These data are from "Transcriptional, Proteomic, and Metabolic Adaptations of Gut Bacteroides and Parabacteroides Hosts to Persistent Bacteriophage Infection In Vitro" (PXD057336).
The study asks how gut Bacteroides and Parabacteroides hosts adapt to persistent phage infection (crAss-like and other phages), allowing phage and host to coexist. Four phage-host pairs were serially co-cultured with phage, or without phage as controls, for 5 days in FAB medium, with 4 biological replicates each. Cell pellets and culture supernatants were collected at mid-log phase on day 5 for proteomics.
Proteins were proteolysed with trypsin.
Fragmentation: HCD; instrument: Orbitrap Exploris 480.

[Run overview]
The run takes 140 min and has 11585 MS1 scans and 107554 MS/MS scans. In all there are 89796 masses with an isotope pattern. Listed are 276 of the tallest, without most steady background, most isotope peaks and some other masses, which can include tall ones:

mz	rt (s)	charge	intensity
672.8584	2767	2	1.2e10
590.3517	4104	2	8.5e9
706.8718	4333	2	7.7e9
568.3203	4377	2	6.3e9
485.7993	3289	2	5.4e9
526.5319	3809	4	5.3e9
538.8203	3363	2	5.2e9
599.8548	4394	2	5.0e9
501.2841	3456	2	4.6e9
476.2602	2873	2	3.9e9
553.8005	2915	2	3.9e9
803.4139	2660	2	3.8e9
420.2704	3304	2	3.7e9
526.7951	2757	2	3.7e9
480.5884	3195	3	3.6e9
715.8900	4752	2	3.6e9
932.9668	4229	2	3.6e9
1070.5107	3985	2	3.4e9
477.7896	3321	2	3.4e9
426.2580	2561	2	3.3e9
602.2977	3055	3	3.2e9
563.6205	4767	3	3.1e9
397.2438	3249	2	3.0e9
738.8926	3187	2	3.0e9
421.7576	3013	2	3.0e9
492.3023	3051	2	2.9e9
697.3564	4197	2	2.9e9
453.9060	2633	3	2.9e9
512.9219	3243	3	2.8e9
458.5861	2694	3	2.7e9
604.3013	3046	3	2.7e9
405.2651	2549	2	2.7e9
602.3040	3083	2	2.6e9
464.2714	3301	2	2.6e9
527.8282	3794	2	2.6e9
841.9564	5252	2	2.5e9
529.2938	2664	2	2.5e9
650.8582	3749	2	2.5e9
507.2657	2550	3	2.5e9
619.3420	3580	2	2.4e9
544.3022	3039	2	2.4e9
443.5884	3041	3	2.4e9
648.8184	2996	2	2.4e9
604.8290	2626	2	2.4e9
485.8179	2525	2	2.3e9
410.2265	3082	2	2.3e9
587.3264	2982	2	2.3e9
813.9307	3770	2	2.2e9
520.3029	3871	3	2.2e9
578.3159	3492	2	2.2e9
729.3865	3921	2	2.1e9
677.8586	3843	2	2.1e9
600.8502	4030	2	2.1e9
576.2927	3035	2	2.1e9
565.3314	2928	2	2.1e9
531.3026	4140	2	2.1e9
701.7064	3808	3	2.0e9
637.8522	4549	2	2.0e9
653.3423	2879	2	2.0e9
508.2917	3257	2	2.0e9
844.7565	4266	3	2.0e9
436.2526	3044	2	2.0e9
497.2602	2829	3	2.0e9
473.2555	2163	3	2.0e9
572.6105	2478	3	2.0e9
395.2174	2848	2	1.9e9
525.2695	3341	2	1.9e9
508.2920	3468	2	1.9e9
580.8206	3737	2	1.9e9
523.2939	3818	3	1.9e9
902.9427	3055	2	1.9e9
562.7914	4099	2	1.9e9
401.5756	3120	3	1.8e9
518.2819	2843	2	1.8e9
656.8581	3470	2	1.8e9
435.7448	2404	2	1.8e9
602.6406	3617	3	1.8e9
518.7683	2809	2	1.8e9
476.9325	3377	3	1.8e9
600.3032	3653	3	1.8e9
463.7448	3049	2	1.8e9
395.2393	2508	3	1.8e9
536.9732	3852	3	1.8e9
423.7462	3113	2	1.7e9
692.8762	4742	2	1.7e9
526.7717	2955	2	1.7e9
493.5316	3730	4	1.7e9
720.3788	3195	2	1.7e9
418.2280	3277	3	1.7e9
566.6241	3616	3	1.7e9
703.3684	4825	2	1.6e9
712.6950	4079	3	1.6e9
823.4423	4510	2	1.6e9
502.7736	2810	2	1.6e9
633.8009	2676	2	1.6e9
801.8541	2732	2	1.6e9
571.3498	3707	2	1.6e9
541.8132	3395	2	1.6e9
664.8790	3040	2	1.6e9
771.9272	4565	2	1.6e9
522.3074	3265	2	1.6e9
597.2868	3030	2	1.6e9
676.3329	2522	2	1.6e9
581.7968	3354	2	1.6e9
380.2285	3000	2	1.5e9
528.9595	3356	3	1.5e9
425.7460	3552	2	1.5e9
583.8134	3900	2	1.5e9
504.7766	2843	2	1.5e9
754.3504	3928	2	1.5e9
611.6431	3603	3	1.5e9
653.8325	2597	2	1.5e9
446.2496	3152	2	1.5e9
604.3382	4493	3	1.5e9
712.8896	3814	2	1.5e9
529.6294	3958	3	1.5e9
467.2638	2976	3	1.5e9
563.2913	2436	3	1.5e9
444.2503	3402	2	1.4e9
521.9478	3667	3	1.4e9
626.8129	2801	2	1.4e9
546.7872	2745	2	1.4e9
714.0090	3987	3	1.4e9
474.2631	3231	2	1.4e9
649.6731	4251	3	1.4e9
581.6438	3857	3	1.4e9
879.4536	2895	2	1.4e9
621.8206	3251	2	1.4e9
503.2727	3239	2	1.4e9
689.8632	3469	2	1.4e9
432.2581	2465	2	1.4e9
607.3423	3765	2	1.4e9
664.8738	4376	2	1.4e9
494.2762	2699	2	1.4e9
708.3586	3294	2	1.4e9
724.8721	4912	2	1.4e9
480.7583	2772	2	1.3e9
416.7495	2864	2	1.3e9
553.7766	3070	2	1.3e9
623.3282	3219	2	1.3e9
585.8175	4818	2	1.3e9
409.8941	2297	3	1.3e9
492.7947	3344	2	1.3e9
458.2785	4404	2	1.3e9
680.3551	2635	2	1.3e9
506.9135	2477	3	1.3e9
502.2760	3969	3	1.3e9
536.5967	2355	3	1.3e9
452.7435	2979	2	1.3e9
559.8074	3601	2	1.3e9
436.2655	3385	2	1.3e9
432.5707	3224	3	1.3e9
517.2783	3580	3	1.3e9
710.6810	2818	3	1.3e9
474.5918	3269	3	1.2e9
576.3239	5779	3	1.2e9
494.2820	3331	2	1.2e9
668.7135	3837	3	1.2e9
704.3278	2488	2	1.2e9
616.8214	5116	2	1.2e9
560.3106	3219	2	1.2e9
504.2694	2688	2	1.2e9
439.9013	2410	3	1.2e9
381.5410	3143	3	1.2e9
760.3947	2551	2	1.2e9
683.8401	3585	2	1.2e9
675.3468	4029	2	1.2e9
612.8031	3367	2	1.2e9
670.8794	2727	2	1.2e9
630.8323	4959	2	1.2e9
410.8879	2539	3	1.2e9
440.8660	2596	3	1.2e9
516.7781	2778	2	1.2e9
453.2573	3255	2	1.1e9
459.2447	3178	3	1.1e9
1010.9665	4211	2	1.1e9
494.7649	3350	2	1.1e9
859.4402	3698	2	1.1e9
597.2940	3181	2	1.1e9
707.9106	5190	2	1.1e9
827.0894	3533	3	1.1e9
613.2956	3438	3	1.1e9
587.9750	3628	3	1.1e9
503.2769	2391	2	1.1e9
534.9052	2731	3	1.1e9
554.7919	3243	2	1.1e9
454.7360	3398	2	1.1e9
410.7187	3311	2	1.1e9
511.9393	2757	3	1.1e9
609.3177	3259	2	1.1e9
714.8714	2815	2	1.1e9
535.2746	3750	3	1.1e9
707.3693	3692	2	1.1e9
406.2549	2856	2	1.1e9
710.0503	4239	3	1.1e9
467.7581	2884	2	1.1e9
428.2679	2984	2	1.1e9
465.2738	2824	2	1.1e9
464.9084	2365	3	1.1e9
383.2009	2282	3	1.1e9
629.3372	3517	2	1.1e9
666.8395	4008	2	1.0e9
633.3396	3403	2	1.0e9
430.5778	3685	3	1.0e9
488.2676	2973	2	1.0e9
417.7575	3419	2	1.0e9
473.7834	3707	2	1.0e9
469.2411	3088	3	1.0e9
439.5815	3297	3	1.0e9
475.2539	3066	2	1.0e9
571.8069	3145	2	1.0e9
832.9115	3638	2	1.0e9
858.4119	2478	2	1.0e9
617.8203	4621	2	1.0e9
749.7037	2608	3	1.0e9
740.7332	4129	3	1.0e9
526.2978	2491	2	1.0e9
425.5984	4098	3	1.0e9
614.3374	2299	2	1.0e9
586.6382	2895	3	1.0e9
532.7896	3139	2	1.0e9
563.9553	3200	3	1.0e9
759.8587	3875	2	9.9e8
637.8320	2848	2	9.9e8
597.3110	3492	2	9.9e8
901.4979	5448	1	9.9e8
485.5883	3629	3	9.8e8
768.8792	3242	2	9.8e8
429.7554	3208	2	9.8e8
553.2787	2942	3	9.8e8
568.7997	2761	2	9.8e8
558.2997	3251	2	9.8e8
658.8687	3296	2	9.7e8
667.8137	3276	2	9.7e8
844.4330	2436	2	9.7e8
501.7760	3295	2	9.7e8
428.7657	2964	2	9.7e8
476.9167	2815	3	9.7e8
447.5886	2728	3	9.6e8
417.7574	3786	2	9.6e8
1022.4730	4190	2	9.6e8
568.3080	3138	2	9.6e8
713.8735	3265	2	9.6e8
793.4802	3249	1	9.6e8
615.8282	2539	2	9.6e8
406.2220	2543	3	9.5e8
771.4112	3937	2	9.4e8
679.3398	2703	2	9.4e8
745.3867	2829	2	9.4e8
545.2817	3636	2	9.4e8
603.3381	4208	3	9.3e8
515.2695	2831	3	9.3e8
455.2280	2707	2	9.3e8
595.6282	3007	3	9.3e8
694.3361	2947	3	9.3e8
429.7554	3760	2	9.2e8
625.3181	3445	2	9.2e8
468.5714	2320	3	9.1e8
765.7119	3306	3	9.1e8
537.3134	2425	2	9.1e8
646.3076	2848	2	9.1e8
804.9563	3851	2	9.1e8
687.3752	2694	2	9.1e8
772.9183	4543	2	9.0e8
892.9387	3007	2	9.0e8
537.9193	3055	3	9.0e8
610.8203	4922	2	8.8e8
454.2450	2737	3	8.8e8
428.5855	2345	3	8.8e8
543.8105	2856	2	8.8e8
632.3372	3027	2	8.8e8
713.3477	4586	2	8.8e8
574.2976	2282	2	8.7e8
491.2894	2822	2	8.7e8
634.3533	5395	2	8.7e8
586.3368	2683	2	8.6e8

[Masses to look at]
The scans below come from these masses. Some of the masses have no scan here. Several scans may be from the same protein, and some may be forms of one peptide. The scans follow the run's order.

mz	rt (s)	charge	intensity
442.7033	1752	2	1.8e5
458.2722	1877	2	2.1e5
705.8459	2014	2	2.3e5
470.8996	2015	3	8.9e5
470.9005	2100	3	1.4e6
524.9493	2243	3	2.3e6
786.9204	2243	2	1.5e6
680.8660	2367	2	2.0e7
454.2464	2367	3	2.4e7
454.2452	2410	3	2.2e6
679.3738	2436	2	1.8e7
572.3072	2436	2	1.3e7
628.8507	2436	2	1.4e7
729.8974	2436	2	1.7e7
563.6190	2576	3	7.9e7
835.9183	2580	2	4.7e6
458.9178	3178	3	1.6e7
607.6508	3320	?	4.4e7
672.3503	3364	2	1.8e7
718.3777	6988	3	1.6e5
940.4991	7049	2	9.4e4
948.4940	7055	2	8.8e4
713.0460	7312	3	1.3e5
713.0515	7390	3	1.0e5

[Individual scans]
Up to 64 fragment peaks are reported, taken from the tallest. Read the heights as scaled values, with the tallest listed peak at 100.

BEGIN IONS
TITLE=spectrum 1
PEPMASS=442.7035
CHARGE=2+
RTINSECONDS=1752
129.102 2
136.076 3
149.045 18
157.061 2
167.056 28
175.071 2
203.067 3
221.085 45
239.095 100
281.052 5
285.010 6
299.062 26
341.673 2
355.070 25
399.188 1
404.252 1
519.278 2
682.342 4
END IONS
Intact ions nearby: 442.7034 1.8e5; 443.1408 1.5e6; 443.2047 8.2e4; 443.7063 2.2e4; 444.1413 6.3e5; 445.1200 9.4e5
Fragment matches: y5 682.342 | imm. Y 136.076 | b2 203.067 | a2 175.071 | y4 519.278 | y5²⁺ 341.673 | y1-H2O 129.102 | y3 404.252 | y6²⁺ 399.188
Peptide call: SDYDKEK (confidence 90%)
From: Chaperonin GroEL (groL, A0A139LU47, Bacteroides intestinalis)

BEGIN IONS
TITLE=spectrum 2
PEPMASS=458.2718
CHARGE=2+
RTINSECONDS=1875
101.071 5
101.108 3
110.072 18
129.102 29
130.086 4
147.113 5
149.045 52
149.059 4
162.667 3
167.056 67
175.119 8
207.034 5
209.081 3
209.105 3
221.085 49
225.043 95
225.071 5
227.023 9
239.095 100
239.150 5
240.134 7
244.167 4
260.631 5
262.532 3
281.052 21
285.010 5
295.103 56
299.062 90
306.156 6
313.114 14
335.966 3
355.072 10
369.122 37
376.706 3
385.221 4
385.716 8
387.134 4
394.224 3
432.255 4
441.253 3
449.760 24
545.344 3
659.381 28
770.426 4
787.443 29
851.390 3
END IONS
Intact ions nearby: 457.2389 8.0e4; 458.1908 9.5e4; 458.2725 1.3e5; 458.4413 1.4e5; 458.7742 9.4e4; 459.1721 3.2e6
Fragment matches: y6 787.443 | y5 659.381 | p-NH3²⁺ 449.760 | y6-NH3²⁺ 385.716 | y1 175.119 | b2-NH3 240.134 | b2-H2O 239.150 | imm. Q 101.071 | y3 432.255 | y6-H2O²⁺ 385.221 | y6-NH3 770.426 | a1 101.108 | y6²⁺ 394.224 | y4 545.344
Peptide call: KQNIKER (confidence 99%)
From: Chaperonin GroEL (groL, A0A139LU47, Bacteroides intestinalis)

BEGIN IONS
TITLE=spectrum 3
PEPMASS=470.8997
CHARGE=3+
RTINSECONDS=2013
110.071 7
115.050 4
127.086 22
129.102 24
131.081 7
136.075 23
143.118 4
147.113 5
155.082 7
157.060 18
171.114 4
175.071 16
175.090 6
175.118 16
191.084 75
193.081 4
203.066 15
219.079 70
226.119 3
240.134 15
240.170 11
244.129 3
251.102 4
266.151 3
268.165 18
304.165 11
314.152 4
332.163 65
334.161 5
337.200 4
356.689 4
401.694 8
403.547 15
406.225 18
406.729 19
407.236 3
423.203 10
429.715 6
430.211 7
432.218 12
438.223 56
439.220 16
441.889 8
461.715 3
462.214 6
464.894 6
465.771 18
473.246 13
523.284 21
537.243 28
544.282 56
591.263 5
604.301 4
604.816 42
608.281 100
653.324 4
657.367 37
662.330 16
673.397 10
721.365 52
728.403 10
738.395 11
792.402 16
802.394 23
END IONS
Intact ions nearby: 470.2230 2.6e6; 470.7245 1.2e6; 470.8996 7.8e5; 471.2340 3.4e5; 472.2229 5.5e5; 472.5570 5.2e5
Compared with scan 1, the neutral mass is about 526.28 Da heavier. The peaks in common include scan 1's b2. Moved by the same mass, divided by the ion's charge: that scan's y5²⁺ to 604.816 (y9²⁺ here), y6²⁺ to 662.330 (y10²⁺ here).
Fragment matches: y9²⁺ 604.816 | imm. Y 136.075 | y8²⁺ 523.284 | y7²⁺ 465.771 | a2 175.071 | y10²⁺ 662.330 | y1 175.118 | b2 203.066 | y9³⁺ 403.547 | y3 432.218 | y5 673.397 | y10³⁺ 441.889 | p-H2O³⁺ 464.894 | y5²⁺ 337.200 | y10-H2O²⁺ 653.324
Peptide call: SDYDKEKLQER (confidence 99%)
From: Chaperonin GroEL (groL, A0A139LU47, Bacteroides intestinalis)
Likely also present: M(+15.99)AIANTM(+15.99)R, charge 2, m/z 470.22; its peaks: b2 219.079 | b3 332.163 | y3 423.203 | y4 537.243 | y5 608.281 | y6 721.365 | y7 792.402

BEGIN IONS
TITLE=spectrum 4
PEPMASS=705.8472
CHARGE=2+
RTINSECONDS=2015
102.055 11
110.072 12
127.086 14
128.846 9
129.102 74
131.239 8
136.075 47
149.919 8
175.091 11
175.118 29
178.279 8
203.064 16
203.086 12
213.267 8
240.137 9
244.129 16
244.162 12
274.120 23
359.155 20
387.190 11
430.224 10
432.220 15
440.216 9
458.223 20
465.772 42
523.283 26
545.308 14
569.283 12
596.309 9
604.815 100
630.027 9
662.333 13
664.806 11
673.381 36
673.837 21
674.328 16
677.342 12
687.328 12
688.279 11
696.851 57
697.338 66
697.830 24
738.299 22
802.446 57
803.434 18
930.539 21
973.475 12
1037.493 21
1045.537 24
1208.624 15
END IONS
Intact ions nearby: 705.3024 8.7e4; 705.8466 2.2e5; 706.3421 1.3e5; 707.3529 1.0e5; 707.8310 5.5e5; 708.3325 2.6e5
The same neutral mass as scan 3, at another charge and at about the same time. Recurring here: scan 3's b2, y1, y3, y7²⁺, y8²⁺, y9²⁺ and y10²⁺.
Fragment matches: y9²⁺ 604.815 | p-NH3²⁺ 697.338 | p-H2O²⁺ 696.851 | y6 802.446 | imm. Y 136.075 | y7²⁺ 465.772 | y1 175.118 | y8²⁺ 523.283 | b6 738.299 | y7 930.539 | b2 203.064 | internal DK 244.129 | y3 432.220 | y9 1208.624 | y4 545.308 | y10²⁺ 662.333 | imm. E 102.055 | y9-NH3²⁺ 596.309
Peptide call: SDYDKEKLQER (confidence 99%)
From: Chaperonin GroEL (groL, A0A139LU47, Bacteroides intestinalis)

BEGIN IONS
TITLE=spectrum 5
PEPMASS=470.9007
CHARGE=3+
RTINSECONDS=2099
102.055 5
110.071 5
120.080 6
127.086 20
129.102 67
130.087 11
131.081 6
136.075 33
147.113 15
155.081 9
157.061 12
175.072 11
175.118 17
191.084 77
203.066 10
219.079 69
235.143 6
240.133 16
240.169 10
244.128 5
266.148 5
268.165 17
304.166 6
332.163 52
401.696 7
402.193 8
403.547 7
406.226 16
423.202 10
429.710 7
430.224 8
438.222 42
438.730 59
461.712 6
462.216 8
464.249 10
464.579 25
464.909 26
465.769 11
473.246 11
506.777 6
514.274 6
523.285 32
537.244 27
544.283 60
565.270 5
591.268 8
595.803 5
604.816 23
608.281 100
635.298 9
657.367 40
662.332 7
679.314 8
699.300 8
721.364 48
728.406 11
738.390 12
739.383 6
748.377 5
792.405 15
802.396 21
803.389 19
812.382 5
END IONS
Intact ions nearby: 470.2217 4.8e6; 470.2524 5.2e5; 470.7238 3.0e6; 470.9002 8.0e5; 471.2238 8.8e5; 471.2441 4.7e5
The same neutral mass as scan 4, at another charge. The peaks in common include scan 4's b2, y1, y7²⁺, y8²⁺, y9²⁺ and y10²⁺.
Fragment matches: imm. Y 136.075 | y8²⁺ 523.285 | y9²⁺ 604.816 | y1 175.118 | a2 175.072 | y7²⁺ 465.769 | b2 203.066 | y9³⁺ 403.547 | y10²⁺ 662.332 | y8-H2O²⁺ 514.274 | imm. E 102.055
Peptide call: SDYDKEKLQER (confidence 90%)
From: Chaperonin GroEL (groL, A0A139LU47, Bacteroides intestinalis)
Likely also present: M(+15.99)AIANTM(+15.99)R, charge 2, m/z 470.22; its peaks: b2 219.079 | b3 332.163 | y3 423.202 | y4 537.244 | y5 608.281 | y6 721.364 | y7 792.405

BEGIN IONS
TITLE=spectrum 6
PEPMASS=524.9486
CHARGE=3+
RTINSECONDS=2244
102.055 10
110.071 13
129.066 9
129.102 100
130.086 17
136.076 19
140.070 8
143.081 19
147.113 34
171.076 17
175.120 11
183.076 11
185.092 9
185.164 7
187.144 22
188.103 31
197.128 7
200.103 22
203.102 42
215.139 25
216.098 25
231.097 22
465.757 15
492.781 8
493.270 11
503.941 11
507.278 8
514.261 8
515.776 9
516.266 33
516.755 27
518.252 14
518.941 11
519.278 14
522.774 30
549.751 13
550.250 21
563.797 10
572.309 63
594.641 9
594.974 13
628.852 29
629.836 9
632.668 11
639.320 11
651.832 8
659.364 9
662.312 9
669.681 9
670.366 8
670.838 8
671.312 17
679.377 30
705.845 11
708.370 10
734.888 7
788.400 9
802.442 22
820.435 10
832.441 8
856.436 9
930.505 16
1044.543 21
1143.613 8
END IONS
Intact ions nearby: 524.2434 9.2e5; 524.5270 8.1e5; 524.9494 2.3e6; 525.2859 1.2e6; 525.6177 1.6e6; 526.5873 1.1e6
Fragment matches: y1-H2O 129.102 | y11²⁺ 572.309 | y1 147.113 | a2 188.103 | y13²⁺ 679.377 | y10²⁺ 522.774 | y12²⁺ 628.852 | b2 216.098 | y7 802.442 | y10 1044.543 | y1-NH3 130.086 | y9 930.505 | y9²⁺ 465.757 | p-NH3³⁺ 519.278 | p-H2O³⁺ 518.941 | y11-NH3²⁺ 563.797 | y11 1143.613 | y10-NH3²⁺ 514.261 | y13-H2O²⁺ 670.366
Peptide call: NTTIVNGAGDKQNIK (confidence 99%)
From: Chaperonin GroEL (groL, A0A139LU47, Bacteroides intestinalis)

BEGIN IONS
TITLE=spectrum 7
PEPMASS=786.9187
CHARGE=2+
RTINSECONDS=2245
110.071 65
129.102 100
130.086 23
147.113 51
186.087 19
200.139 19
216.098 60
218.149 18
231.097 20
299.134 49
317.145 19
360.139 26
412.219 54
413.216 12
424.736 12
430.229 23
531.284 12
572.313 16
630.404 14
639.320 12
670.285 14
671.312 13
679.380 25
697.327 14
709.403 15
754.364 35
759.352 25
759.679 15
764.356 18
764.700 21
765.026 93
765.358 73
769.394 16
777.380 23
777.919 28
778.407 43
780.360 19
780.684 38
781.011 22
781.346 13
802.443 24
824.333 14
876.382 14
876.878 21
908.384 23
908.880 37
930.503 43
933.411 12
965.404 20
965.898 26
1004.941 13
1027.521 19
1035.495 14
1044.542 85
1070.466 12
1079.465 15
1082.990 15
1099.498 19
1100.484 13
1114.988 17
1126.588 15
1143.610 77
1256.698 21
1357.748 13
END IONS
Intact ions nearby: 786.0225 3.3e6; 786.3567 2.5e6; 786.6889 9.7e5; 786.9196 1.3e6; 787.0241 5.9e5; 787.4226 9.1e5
Same neutral mass as scan 6, in a different charge state and at about the same time. The peaks in common include scan 6's b2, y1, y7, y9, y10, y11, y11²⁺ and y13²⁺.
Fragment matches: y1-H2O 129.102 | y10 1044.542 | y11 1143.610 | b2 216.098 | b4-H2O 412.219 | y1 147.113 | b3-H2O 299.134 | y9 930.503 | p-NH3²⁺ 778.407 | b8-NH3 754.364 | p-H2O²⁺ 777.919 | y13²⁺ 679.380 | y7 802.443 | b4 430.229 | y1-NH3 130.086 | y12 1256.698 | y10-NH3 1027.521 | b3 317.145 | internal GAG 186.087 | y11²⁺ 572.313 | y11-NH3 1126.588 | y5 630.404 | y13 1357.748
Peptide call: NTTIVNGAGDKQNIK (confidence 99%)
From: Chaperonin GroEL (groL, A0A139LU47, Bacteroides intestinalis)

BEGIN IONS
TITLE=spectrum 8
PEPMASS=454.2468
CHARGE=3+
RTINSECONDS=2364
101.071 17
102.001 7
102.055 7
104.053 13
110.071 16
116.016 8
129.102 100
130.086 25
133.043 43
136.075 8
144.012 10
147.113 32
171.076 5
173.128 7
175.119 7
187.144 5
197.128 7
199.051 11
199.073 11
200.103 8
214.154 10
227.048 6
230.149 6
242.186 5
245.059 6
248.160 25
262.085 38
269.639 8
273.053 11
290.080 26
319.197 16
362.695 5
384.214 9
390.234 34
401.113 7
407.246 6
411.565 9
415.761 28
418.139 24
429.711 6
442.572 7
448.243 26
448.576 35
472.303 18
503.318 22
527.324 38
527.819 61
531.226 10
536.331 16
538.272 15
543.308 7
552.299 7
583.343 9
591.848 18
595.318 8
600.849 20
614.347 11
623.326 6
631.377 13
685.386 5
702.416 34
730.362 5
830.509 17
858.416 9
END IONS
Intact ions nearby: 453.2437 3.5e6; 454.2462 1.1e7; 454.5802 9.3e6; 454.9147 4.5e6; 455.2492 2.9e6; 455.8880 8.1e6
Fragment matches: y1-H2O 129.102 | y10-NH3²⁺ 527.819 | a1 133.043 | a2 262.085 | y10-H2O²⁺ 527.324 | p-NH3³⁺ 448.576 | y7 702.416 | y4 390.234 | y1 147.113 | y8²⁺ 415.761 | p-H2O³⁺ 448.243 | b2 290.080 | y1-NH3 130.086 | y2 248.160 | b3 418.139 | y5 503.318 | y11²⁺ 600.849 | y9²⁺ 472.303 | y11-H2O²⁺ 591.848 | imm. Q 101.071 | y8 830.509 | y3 319.197 | y10²⁺ 536.331 | y6 631.377 | y6-NH3 614.347 | b4 531.226 | b7 858.416 | internal AQ 200.103 | b3-NH3 401.113 | imm. E 102.055 | y2-H2O 230.149 | y8-NH3²⁺ 407.246 | b7²⁺ 429.711 | internal IK 242.186 | b6 730.362 | y7-NH3 685.386
Peptide call: C(+57.02)EQIKAQIAATK (confidence 99%)
From: Chaperonin GroEL (groL, A0A139LU47, Bacteroides intestinalis)

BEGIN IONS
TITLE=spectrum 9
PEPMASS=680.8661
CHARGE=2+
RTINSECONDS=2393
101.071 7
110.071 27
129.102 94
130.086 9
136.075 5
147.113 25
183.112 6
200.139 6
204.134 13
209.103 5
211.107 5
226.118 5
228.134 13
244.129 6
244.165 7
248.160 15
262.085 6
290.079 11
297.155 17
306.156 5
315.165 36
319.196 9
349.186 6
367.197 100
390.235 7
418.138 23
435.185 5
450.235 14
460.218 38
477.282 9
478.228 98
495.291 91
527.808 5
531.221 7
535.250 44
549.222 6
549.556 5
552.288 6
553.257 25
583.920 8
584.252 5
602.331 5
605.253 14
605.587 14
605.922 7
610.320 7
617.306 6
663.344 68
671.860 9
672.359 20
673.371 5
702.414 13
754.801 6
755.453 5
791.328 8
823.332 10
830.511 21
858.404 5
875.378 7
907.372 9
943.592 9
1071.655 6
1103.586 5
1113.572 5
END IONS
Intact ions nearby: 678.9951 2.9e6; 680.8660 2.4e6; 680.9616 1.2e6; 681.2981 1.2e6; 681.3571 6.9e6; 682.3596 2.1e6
Same neutral mass as scan 8, at another charge and at about the same time. The peaks in common include scan 8's b4, b7, y1, y2, y3, y4, y7 and y8.
Fragment matches: y1-H2O 129.102 | y1 147.113 | b3 418.138 | y8 830.511 | p-NH3²⁺ 672.359 | y2 248.160 | y7 702.414 | b2 290.079 | p-H2O²⁺ 671.860 | y1-NH3 130.086 | y9 943.592 | y3 319.196 | y4 390.235 | imm. Q 101.071 | b4 531.221 | a2 262.085 | y10 1071.655 | y10-NH3²⁺ 527.808 | b10 1113.572 | b7 858.404
Peptide call: C(+57.02)EQIKAQIAATK (confidence 99%)
From: Chaperonin GroEL (groL, A0A139LU47, Bacteroides intestinalis)

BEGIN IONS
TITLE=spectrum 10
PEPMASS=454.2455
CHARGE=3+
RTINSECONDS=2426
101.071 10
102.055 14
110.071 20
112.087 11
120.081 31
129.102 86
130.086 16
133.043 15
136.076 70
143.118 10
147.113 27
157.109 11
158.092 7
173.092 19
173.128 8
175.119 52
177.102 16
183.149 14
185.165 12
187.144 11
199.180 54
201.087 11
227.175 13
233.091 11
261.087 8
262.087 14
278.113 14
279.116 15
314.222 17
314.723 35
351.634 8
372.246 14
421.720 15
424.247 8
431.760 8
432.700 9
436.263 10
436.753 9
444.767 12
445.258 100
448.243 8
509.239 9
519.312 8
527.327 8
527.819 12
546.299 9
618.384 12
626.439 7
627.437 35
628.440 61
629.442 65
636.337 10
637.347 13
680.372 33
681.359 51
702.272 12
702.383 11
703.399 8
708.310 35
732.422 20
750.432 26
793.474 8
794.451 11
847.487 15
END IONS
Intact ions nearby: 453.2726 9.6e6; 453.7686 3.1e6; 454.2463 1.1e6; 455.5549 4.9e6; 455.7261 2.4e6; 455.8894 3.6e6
Fragment matches: y1-H2O 129.102 | y1 147.113 | y1-NH3 130.086 | a1 133.043 | imm. E 102.055 | a2 262.087 | y10-NH3²⁺ 527.819 | imm. Q 101.071 | y10-H2O²⁺ 527.327 | p-H2O³⁺ 448.243
Peptide call: C(+57.02)EQIKAQIAATK (confidence 60%); another sequence or form (confidence 40%)
From: Chaperonin GroEL (groL, A0A139LU47, Bacteroides intestinalis), if the peptide is right

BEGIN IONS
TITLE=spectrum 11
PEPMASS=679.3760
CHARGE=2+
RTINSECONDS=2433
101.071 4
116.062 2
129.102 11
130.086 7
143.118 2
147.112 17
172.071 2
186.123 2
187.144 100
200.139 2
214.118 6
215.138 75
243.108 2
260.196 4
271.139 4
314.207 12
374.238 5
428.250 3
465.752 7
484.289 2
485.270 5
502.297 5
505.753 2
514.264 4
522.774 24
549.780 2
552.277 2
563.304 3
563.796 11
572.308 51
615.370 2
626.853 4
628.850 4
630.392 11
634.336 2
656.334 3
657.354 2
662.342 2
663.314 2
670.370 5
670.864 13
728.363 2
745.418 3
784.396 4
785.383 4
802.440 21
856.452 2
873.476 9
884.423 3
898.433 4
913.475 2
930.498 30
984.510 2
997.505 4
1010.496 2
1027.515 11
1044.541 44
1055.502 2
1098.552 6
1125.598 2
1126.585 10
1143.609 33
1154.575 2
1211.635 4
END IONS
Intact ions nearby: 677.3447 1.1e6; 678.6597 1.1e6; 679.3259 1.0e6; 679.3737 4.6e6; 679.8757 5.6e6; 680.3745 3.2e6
Against scan 7, the neutral mass is about 215.09 Da lighter. The peaks in common include that scan's y1, y5, y7, y9, y10, y11 and y11²⁺. Shifted by that mass: that scan's b4 to 215.138 (b2 here).
Fragment matches: a2 187.144 | b2 215.138 | y11²⁺ 572.308 | y10 1044.541 | y11 1143.609 | y9 930.498 | y10²⁺ 522.774 | y7 802.440 | y1 147.112 | p-NH3²⁺ 670.864 | b3 314.207 | y10-NH3 1027.515 | y5 630.392 | y1-H2O 129.102 | y11-NH3²⁺ 563.796 | y11-NH3 1126.585 | y8 873.476 | y9²⁺ 465.752 | y1-NH3 130.086 | internal VN 214.118 | b11 1098.552 | p-H2O²⁺ 670.370 | y4 502.297 | y3 374.238 | b5 485.270 | y2 260.196 | y10-NH3²⁺ 514.264 | y12²⁺ 628.850 | imm. Q 101.071 | b12 1211.635 | internal VNG 271.139 | y6 745.418 | y11-H2O²⁺ 563.304 | b4 428.250 | b11²⁺ 549.780 | y9-NH3 913.475 | internal VN-CO 186.123 | internal QN 243.108 | b10 984.510 | y4-H2O 484.289 | b8 728.363 | internal NG 172.071 | b9 856.452 | y11-H2O 1125.598
Peptide call: TIVNGAGDKQNIK (confidence 99%)
From: Chaperonin GroEL (groL, A0A139LU47, Bacteroides intestinalis)

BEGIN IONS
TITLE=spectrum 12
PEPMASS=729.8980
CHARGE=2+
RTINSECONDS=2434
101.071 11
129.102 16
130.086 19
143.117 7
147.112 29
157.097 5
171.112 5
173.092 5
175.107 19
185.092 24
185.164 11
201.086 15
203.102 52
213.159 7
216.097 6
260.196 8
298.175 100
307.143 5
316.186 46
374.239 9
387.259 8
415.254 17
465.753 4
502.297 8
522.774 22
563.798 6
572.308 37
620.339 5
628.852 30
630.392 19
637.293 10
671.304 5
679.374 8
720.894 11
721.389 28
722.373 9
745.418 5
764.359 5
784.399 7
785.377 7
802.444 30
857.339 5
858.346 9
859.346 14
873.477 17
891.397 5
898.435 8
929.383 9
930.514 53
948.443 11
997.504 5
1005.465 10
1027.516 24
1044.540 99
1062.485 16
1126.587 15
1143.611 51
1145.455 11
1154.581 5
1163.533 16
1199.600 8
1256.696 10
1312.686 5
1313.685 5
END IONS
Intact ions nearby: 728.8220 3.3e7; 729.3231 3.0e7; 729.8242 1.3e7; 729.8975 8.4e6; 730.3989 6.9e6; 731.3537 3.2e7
Relative to scan 11, this peptide measures about 101.04 Da heavier. The two peak together, so the shorter may have broken off the longer in the ion source. Shared peaks include that scan's y7, y8, y9²⁺, y10, y10²⁺, y11, y11²⁺ and y12²⁺. Moved by the same mass: scan 11's b2 to 316.186 (b3 here), b3 to 415.254 (b4 here), b11 to 1199.600 (b12 here), b12 to 1312.686 (b13 here).
Fragment matches: b3-H2O 298.175 | y10 1044.540 | b2 203.102 | y11 1143.611 | b3 316.186 | y11²⁺ 572.308 | y12²⁺ 628.852 | y7 802.444 | y1 147.112 | p-NH3²⁺ 721.389 | y10-NH3 1027.516 | b2-H2O 185.092 | y10²⁺ 522.774 | y5 630.392 | a2 175.107 | y1-NH3 130.086 | b4 415.254 | y8 873.477 | y1-H2O 129.102 | y11-NH3 1126.587 | internal IV-CO 185.164 | imm. Q 101.071 | p-H2O²⁺ 720.894 | y12 1256.696 | y3 374.239 | b12 1199.600 | y2 260.196 | y4 502.297 | a4 387.259 | y13²⁺ 679.374 | internal IV 213.159 | y11-NH3²⁺ 563.798 | y12-NH3²⁺ 620.339 | b13 isotope 1313.685 | b13 1312.686 | y6 745.418 | y9²⁺ 465.753
Peptide call: TTIVNGAGDKQNIK (confidence 99%)
From: Chaperonin GroEL (groL, A0A139LU47, Bacteroides intestinalis)

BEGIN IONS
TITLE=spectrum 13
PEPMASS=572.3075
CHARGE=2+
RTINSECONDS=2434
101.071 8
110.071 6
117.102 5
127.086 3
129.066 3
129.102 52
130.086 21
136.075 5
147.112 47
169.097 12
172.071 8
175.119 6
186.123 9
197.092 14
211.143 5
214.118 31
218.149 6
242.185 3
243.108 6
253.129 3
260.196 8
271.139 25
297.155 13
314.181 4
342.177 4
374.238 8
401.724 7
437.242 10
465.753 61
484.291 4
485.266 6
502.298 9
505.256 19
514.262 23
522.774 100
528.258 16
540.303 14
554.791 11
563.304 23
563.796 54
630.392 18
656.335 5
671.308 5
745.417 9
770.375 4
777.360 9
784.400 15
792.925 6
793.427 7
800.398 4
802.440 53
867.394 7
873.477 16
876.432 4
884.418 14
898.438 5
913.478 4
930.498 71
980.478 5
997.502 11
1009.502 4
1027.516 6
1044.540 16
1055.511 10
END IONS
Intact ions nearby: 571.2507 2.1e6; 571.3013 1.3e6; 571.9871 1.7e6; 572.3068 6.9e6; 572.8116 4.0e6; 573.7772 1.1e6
Compared with scan 11, this peptide measures about 214.14 Da lighter. The two peak together, so the shorter may have broken off the longer in the ion source. Shared peaks include scan 11's y5, y6, y7, y8, y9, y9²⁺, y10 and y10²⁺. Shifted by that mass: scan 11's b4 to 214.118 (b2 here), b5 to 271.139 (b3 here), b10 to 770.375 (b8 here), b11 to 884.418 (b9 here), b12 to 997.502 (b10 here).
Fragment matches: y10²⁺ 522.774 | y9 930.498 | y9²⁺ 465.753 | p-NH3²⁺ 563.796 | y7 802.440 | y1-H2O 129.102 | y1 147.112 | b2 214.118 | b3 271.139 | y10-NH3²⁺ 514.262 | p-H2O²⁺ 563.304 | y1-NH3 130.086 | y5 630.392 | y8 873.477 | y10 1044.540 | b9 884.418 | b2-NH3 197.092 | b10 997.502 | y8²⁺ 437.242 | a2 186.123 | y4 502.298 | y6 745.417 | internal NG 172.071 | y2 260.196 | imm. Q 101.071 | y3 374.238 | b9-NH3 867.394 | y7²⁺ 401.724 | y10-NH3 1027.516 | internal QN 243.108 | y4-NH3 485.266 | b10-NH3 980.478 | b4 342.177 | y9-NH3 913.478 | a4 314.181 | b8 770.375 | y2-H2O 242.185 | b3-H2O 253.129 | internal GA 129.066
Peptide call: VNGAGDKQNIK (confidence 99%)
From: Chaperonin GroEL (groL, A0A139LU47, Bacteroides intestinalis)

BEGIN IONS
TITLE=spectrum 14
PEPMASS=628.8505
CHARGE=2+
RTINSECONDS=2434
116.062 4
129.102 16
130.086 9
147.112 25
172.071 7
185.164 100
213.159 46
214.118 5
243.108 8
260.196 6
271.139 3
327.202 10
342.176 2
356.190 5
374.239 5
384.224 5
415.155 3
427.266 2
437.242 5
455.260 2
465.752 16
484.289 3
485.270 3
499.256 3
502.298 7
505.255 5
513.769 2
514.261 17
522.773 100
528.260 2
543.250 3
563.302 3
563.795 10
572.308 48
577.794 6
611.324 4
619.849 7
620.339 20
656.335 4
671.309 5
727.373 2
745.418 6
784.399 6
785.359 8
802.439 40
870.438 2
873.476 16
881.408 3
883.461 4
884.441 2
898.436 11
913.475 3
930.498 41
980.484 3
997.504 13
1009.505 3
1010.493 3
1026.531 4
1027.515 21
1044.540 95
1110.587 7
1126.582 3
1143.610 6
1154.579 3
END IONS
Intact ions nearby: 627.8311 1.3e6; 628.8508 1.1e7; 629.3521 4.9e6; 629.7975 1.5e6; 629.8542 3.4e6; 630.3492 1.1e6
Against scan 11, this peptide measures about 101.05 Da lighter. The two peak together, so the shorter may have broken off the longer in the ion source. The peaks in common include that scan's y7, y8, y9, y9²⁺, y10, y10²⁺, y11 and y11²⁺. Shifted by that mass: that scan's b3 to 213.159 (b2 here), b4 to 327.202 (b3 here), b5 to 384.224 (b4 here), b10 to 883.461 (b9 here), b11 to 997.504 (b10 here).
Fragment matches: y10²⁺ 522.773 | a2 185.164 | y10 1044.540 | y11²⁺ 572.308 | b2 213.159 | y9 930.498 | y7 802.439 | y1 147.112 | y10-NH3 1027.515 | p-NH3²⁺ 620.339 | y10-NH3²⁺ 514.261 | y9²⁺ 465.752 | y1-H2O 129.102 | y8 873.476 | b10 997.504 | y11-NH3²⁺ 563.795 | b3 327.202 | y1-NH3 130.086 | internal QN 243.108 | b11 1110.587 | p-H2O²⁺ 619.849 | internal NG 172.071 | y4 502.298 | y11 1143.610 | y2 260.196 | y6 745.418 | y3 374.239 | internal QNI 356.190 | b4 384.224 | y8²⁺ 437.242 | internal VN 214.118 | y10-H2O 1026.531 | b9 883.461 | b10²⁺ 499.256 | y4-NH3 485.270 | b10-NH3 980.484 | y11-H2O²⁺ 563.302 | y11-NH3 1126.582 | internal VNG 271.139 | y4-H2O 484.289 | y9-NH3 913.475 | y10-H2O²⁺ 513.769 | internal VNGA 342.176 | a5 427.266 | b5 455.260
Peptide call: IVNGAGDKQNIK (confidence 99%)
From: Chaperonin GroEL (groL, A0A139LU47, Bacteroides intestinalis)

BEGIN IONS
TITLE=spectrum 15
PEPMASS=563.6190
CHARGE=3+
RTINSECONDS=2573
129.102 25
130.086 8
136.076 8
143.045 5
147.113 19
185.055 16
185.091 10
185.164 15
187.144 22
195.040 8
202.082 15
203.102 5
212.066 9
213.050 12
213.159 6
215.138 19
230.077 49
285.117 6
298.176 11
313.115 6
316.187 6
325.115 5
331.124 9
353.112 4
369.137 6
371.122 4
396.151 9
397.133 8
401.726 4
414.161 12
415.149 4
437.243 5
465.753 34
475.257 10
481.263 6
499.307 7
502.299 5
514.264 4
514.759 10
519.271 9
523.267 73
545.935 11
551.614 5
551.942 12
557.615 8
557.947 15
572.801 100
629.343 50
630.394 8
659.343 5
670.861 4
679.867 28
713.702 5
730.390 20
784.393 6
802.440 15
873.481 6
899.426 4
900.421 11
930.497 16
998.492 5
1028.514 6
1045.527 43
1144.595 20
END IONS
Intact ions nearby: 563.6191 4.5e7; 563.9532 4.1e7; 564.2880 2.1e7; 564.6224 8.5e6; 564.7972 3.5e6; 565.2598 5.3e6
Against scan 6, the neutral mass is about 116.01 Da heavier. The peaks in common include scan 6's y1, y7, y9 and y9²⁺.
Fragment matches: y11²⁺ 572.801 | y10²⁺ 523.267 | y12²⁺ 629.343 | b2 230.077 | y10 1045.527 | y9²⁺ 465.753 | y13²⁺ 679.867 | y1-H2O 129.102 | internal TI-CO 187.144 | y11 1144.595 | y14²⁺ 730.390 | y1 147.113 | internal TI 215.138 | y9 930.497 | internal IV-CO 185.164 | a2 202.082 | p-NH3³⁺ 557.947 | y7 802.440 | b2-NH3 213.050 | b4-H2O 414.161 | internal TTI-H2O 298.176 | y10-NH3²⁺ 514.759 | internal TT-H2O 185.091 | b2-H2O 212.066 | b3 331.124 | y5 630.394 | p-H2O³⁺ 557.615 | y1-NH3 130.086 | y8 873.481 | internal TTI 316.187 | internal IV 213.159 | b3-H2O 313.115 | y8²⁺ 437.243 | y4 502.299 | internal TT 203.102 | y10-H2O²⁺ 514.264 | b4-NH3 415.149 | y13-H2O²⁺ 670.861 | y7²⁺ 401.726
Peptide call: DNTTIVN(+0.98)GAGDKQNIK (confidence 99%)
From: Chaperonin GroEL (groL, A0A139LU47, Bacteroides intestinalis)

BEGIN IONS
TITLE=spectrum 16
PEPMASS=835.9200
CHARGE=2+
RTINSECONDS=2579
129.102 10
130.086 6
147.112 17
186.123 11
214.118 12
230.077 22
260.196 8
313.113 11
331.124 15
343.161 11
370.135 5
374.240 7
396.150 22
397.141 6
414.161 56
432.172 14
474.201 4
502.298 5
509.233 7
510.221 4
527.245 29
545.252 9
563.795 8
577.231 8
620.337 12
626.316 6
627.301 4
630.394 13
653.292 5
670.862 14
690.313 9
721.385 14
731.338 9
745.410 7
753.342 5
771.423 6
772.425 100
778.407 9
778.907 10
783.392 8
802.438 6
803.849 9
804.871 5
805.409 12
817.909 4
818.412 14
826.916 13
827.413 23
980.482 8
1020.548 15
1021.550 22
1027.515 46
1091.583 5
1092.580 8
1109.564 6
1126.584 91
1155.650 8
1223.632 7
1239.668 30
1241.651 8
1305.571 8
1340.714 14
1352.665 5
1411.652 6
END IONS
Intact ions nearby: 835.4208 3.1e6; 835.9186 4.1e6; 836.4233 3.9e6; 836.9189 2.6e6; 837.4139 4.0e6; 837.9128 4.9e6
Against scan 15, the neutral mass is about 18.01 Da lighter. Shared peaks include scan 15's b2, b3, y1, y4, y5 and y7. Shifted by that mass, divided by the ion's charge: scan 15's y10 to 1027.515, y11 to 1126.584, y11²⁺ to 563.795, y12²⁺ to 620.337, y13²⁺ to 670.862.
Fragment matches: y11 1126.584 | b4-H2O 414.161 | y10 1027.515 | y12 1239.668 | b5-H2O 527.245 | p-NH3²⁺ 827.413 | b2 230.077 | y1 147.112 | b3 331.124 | y13 1340.714 | y14²⁺ 721.385 | y13²⁺ 670.862 | b4 432.172 | p-H2O²⁺ 826.916 | y5 630.394 | y12²⁺ 620.337 | b3-H2O 313.113 | y1-H2O 129.102 | y15²⁺ isotope 778.907 | b5 545.252 | y15²⁺ 778.407 | y2 260.196 | y11²⁺ 563.795 | y3 374.240 | y11-NH3 1109.564 | y7 802.438 | y1-NH3 130.086 | b14 1411.652 | b6-H2O 626.316 | y4 502.298 | b6-NH3 627.301
Peptide call: DNTTIVN(-17.03)GAGDKQNIK (confidence 70%); another sequence or form (confidence 30%)
From: Chaperonin GroEL (groL, A0A139LU47, Bacteroides intestinalis), if the peptide is right

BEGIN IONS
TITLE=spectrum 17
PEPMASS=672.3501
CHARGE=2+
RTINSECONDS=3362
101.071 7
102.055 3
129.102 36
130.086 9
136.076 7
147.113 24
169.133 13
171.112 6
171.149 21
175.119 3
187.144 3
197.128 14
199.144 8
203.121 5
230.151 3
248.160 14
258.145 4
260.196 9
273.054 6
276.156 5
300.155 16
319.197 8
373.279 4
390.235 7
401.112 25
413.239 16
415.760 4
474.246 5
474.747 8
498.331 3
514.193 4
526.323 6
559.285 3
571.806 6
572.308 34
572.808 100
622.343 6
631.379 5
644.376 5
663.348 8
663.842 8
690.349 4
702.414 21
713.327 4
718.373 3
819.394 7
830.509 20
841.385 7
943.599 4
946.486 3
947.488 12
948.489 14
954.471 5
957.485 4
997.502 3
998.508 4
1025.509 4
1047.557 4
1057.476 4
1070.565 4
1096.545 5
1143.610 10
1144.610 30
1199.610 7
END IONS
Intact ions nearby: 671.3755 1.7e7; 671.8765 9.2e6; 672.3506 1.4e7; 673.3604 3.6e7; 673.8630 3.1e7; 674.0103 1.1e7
Against scan 9, the neutral mass is about 17.03 Da lighter. Recurring here: scan 9's y1, y2, y3, y4, y7, y8 and y9. Moved by the same mass: that scan's b2 to 273.054, b3 to 401.112, b4 to 514.193, b7 to 841.385, b10 to 1096.545.
Fragment matches: y1-H2O 129.102 | b3 401.112 | y1 147.113 | y7 702.414 | y8 830.509 | y2 248.160 | y1-NH3 130.086 | p-NH3²⁺ 663.842 | p-H2O²⁺ 663.348 | y3 319.197 | b7 841.385 | y4 390.235 | imm. Q 101.071 | b2 273.054 | b8 954.471 | y6 631.379 | b10 1096.545 | y9 943.599 | b4 514.193 | b6 713.327 | b9 1025.509 | y8²⁺ 415.760 | imm. E 102.055 | y2-H2O 230.151
Peptide call: C(+39.99)EQIKAQIAATK (confidence 75%); another sequence or form (confidence 25%)
From: Chaperonin GroEL (groL, A0A139LU47, Bacteroides intestinalis), if the peptide is right

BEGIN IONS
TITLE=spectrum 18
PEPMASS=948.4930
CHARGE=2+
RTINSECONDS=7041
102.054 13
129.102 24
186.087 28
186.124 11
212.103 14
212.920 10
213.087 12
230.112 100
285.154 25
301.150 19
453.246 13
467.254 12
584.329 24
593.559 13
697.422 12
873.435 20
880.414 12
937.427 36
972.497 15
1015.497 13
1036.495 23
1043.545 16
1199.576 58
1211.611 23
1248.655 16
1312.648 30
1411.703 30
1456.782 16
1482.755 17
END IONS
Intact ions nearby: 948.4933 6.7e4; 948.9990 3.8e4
Fragment matches: internal AAS 230.112 | y11 1199.576 | y9 937.427 | y12 1312.648 | y13 1411.703 | internal GGVA 285.154 | b7 584.329 | y1-H2O 129.102 | y10 1036.495 | y9-CH4SO 873.435 | internal SGGV 301.150 | y14 1482.755 | y10-CH4SO 972.497 | internal AAS-H2O 212.103 | imm. E 102.054 | y8 880.414 | b6-H2O 467.254 | b8 697.422
Peptide call: LSGGVAVLYVGAASEVEM(+15.99)K (confidence 90%)
From: Chaperonin GroEL (groL, A0A139LU47, Bacteroides intestinalis)

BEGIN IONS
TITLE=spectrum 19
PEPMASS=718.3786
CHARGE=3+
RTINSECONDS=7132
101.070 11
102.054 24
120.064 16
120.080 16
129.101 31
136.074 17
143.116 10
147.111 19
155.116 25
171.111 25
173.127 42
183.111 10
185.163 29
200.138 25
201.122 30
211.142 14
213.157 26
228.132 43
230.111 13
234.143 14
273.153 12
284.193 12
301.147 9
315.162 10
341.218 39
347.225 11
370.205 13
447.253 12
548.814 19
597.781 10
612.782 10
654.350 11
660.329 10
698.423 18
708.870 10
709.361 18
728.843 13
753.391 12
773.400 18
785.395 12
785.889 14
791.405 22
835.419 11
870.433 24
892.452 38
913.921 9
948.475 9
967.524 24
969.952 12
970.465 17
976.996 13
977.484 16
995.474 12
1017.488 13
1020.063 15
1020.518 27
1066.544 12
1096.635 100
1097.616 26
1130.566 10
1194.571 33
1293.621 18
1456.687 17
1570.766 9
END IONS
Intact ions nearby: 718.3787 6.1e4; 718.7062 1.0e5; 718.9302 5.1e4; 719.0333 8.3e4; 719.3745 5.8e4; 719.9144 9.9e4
Against scan 18, this peptide measures about 257.14 Da heavier. Shifted by that mass: scan 18's y9 to 1194.571 (y11 here), y10 to 1293.621 (y12 here), y11 to 1456.687 (y13 here).
Fragment matches: internal GVA 228.132 | a2 173.127 | y11 1194.571 | y1-H2O 129.101 | b2 201.122 | y20²⁺ 1020.518 | imm. E 102.054 | y16²⁺ 870.433 | y1 147.111 | y12 1293.621 | imm. Y 136.074 | y13 1456.687 | internal AAS 230.111 | y19²⁺ 976.996 | y13²⁺ 728.843 | y14-CH4SO²⁺ 753.391 | y14²⁺ 785.395 | internal AVLY 447.253 | internal AVL 284.193 | y8 995.474 | b2-H2O 183.111 | y11-CH4SO 1130.566 | y11²⁺ 597.781 | b4 315.162 | y18²⁺ 948.475 | internal SGGV 301.147
Peptide call: LSGGVAVLYVGAASEVEM(+15.99)KEK (confidence 99%)
From: Chaperonin GroEL (groL, A0A139LU47, Bacteroides intestinalis)

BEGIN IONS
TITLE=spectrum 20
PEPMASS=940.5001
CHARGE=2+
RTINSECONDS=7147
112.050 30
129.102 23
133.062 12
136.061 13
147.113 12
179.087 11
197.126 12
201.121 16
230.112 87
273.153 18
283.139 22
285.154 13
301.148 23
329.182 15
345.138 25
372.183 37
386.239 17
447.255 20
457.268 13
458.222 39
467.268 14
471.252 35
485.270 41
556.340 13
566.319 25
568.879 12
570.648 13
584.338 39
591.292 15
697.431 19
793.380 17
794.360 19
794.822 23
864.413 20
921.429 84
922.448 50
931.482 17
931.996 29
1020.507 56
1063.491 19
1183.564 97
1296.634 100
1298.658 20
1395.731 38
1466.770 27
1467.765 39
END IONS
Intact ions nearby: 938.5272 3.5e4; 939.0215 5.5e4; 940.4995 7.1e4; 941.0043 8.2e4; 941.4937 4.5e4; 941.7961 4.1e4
Relative to scan 18, the neutral mass is about 15.99 Da lighter. Recurring here: that scan's b7 and b8. Shifted by that mass: that scan's y8 to 864.413, y9 to 921.429, y10 to 1020.507, y11 to 1183.564, y12 to 1296.634.
Fragment matches: y12 1296.634 | y11 1183.564 | internal AAS 230.112 | y9 921.429 | y10 1020.507 | b6 485.270 | b7 584.338 | y14 isotope 1467.765 | y13 1395.731 | p-NH3²⁺ 931.996 | y14 1466.770 | b7-H2O 566.319 | internal SGGV 301.148 | y1-H2O 129.102 | y8 864.413 | b8 697.431 | y7 793.380 | p-H2O²⁺ 931.482 | b2 201.121 | b6-H2O 467.268 | internal GGVA 285.154 | y1 147.113
Peptide call: LSGGVAVLYVGAASEVEMK (confidence 90%)
From: Chaperonin GroEL (groL, A0A139LU47, Bacteroides intestinalis)

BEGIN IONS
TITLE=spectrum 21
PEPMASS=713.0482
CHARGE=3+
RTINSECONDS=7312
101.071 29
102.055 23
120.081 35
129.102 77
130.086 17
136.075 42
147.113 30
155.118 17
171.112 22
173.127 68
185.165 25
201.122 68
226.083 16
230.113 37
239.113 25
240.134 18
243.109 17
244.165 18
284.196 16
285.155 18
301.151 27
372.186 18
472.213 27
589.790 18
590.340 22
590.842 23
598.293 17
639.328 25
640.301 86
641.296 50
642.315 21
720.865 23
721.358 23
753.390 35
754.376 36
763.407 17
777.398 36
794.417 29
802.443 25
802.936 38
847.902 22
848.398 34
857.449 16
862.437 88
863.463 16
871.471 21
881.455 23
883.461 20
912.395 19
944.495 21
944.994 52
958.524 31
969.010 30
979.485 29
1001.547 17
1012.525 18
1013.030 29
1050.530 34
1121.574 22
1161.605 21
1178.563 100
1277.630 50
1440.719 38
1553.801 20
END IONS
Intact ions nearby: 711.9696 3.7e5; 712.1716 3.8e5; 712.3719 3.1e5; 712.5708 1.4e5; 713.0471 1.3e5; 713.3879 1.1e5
Against scan 19, this peptide measures about 15.99 Da lighter. Recurring here: scan 19's b2 and y1. Moved by the same mass, divided by the ion's charge: that scan's y8 to 979.485, y11 to 1178.563, y11²⁺ to 589.790, y12 to 1277.630, y13 to 1440.719.
Fragment matches: y11 1178.563 | y16²⁺ 862.437 | y1-H2O 129.102 | b2 201.122 | a2 173.127 | y12 1277.630 | imm. Y 136.075 | y13 1440.719 | internal AAS 230.113 | y14²⁺ 777.398 | y9 1050.530 | y19²⁺ 969.010 | y1 147.113 | y20²⁺ isotope 1013.030 | y8 979.485 | internal SGGV 301.151 | y12²⁺ 639.328 | imm. E 102.055 | y13²⁺ 720.865 | y14 1553.801 | b3-H2O 240.134 | y20²⁺ 1012.525 | y11²⁺ 589.790 | internal GGVA 285.155 | y6 763.407 | y1-NH3 130.086 | internal AVL 284.196
Peptide call: LSGGVAVLYVGAASEVEMKEK (confidence 99%)
From: Chaperonin GroEL (groL, A0A139LU47, Bacteroides intestinalis)

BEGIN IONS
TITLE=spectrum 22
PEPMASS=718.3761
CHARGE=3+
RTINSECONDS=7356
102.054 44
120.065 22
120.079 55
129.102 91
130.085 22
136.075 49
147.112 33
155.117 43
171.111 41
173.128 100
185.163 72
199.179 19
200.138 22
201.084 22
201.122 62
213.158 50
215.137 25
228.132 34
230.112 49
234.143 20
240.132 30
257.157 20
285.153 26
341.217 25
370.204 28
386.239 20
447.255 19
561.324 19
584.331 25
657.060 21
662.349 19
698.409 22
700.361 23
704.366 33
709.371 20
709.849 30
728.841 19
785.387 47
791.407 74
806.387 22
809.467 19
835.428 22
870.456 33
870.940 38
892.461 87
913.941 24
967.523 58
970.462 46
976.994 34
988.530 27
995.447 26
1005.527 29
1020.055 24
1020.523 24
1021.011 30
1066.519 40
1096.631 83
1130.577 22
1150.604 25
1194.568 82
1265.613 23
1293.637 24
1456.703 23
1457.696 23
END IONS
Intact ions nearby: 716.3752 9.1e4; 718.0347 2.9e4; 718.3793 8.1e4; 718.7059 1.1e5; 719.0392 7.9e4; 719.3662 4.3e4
The same precursor as scan 19, but 4 min later. Recurring here: scan 19's y1, y11, y12, y13, y13²⁺, y14²⁺, y19²⁺ and y20²⁺.
Fragment matches: a2 173.128 | y1-H2O 129.102 | y11 1194.568 | b2 201.122 | imm. Y 136.075 | internal AAS 230.112 | y14²⁺ 785.387 | imm. E 102.054 | y9 1066.519 | y19²⁺ 976.994 | internal GVA 228.132 | y16²⁺ 870.456 | y1 147.112 | b3-H2O 240.132 | internal GGVA 285.153 | b7 584.331 | y20²⁺ 1020.523 | y12 1293.637 | y13 isotope 1457.696 | y13 1456.703 | y1-NH3 130.085 | y3-H2O 386.239 | internal AVLY 447.255 | y13²⁺ 728.841
Peptide call: LSGGVAVLYVGAASEVEM(+15.99)KEK (confidence 90%)
From: Chaperonin GroEL (groL, A0A139LU47, Bacteroides intestinalis)

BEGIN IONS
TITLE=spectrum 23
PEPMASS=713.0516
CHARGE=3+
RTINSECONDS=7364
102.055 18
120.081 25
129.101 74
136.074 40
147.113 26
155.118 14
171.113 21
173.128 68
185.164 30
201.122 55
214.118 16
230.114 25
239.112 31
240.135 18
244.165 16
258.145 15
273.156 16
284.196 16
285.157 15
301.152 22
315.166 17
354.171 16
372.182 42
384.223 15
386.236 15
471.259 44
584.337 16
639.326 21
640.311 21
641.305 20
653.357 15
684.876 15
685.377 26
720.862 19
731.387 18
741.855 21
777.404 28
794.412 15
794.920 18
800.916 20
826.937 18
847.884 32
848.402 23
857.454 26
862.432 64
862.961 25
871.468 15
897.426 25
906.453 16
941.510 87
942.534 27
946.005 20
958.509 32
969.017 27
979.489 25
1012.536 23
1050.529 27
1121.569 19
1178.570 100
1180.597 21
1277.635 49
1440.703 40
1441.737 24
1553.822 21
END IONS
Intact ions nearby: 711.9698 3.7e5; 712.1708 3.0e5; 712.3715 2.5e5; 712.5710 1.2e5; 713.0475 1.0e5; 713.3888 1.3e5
The same precursor as scan 21. Shared peaks include that scan's y11, y12, y12²⁺, y13, y13²⁺, y14²⁺, y19²⁺ and y20²⁺.
Fragment matches: y11 1178.570 | y1-H2O 129.101 | a2 173.128 | b2 201.122 | y12 1277.635 | y13 1440.703 | imm. Y 136.074 | y14²⁺ 777.404 | y9 1050.529 | y19²⁺ 969.017 | y1 147.113 | internal AAS 230.114 | y8 979.489 | y20²⁺ 1012.536 | internal SGGV 301.152 | y12²⁺ 639.326 | y10 1121.569 | y13²⁺ 720.862 | b3-H2O 240.135 | imm. E 102.055 | y15²⁺ 826.937 | b4 315.166 | b7 584.337 | internal AVL 284.196 | internal GGV 214.118 | internal GGVA 285.157 | y3-H2O 386.236 | b3 258.145
Peptide call: LSGGVAVLYVGAASEVEMKEK (confidence 90%)
From: Chaperonin GroEL (groL, A0A139LU47, Bacteroides intestinalis)

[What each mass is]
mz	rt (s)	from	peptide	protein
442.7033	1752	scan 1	SDYDKEK	groL
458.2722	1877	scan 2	KQNIKER	groL
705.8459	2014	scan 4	SDYDKEKLQER	groL
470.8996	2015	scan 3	SDYDKEKLQER	groL
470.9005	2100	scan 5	SDYDKEKLQER	groL
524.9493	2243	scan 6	NTTIVNGAGDKQNIK	groL
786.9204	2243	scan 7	NTTIVNGAGDKQNIK	groL
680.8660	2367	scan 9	C(+57.02)EQIKAQIAATK	groL
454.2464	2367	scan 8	C(+57.02)EQIKAQIAATK	groL
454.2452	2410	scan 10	C(+57.02)EQIKAQIAATK (uncertain)	groL, if the peptide is right
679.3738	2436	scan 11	TIVNGAGDKQNIK	groL
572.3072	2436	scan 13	VNGAGDKQNIK	groL
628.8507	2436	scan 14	IVNGAGDKQNIK	groL
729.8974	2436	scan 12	TTIVNGAGDKQNIK	groL
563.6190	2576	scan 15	DNTTIVN(+0.98)GAGDKQNIK	groL
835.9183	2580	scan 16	DNTTIVN(-17.03)GAGDKQNIK (uncertain)	groL, if the peptide is right
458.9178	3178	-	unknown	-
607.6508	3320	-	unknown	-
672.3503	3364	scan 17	C(+39.99)EQIKAQIAATK (uncertain)	groL, if the peptide is right
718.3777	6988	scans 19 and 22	LSGGVAVLYVGAASEVEM(+15.99)KEK	groL
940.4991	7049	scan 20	LSGGVAVLYVGAASEVEMK	groL
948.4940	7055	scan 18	LSGGVAVLYVGAASEVEM(+15.99)K	groL
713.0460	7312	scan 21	LSGGVAVLYVGAASEVEMKEK	groL
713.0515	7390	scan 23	LSGGVAVLYVGAASEVEMKEK	groL

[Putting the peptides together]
- Scans 1, 2, 3, 4, 5, 6, 7, 8, 9, 11, 12, 13, 14, 15, 18, 19, 20, 21, 22 and 23: 12 peptides of Chaperonin GroEL (groL, A0A139LU47, Bacteroides intestinalis). These scans cover residues 328-368 and 372-392 of its 545 residues. Scans 10, 16 and 17 may belong here too.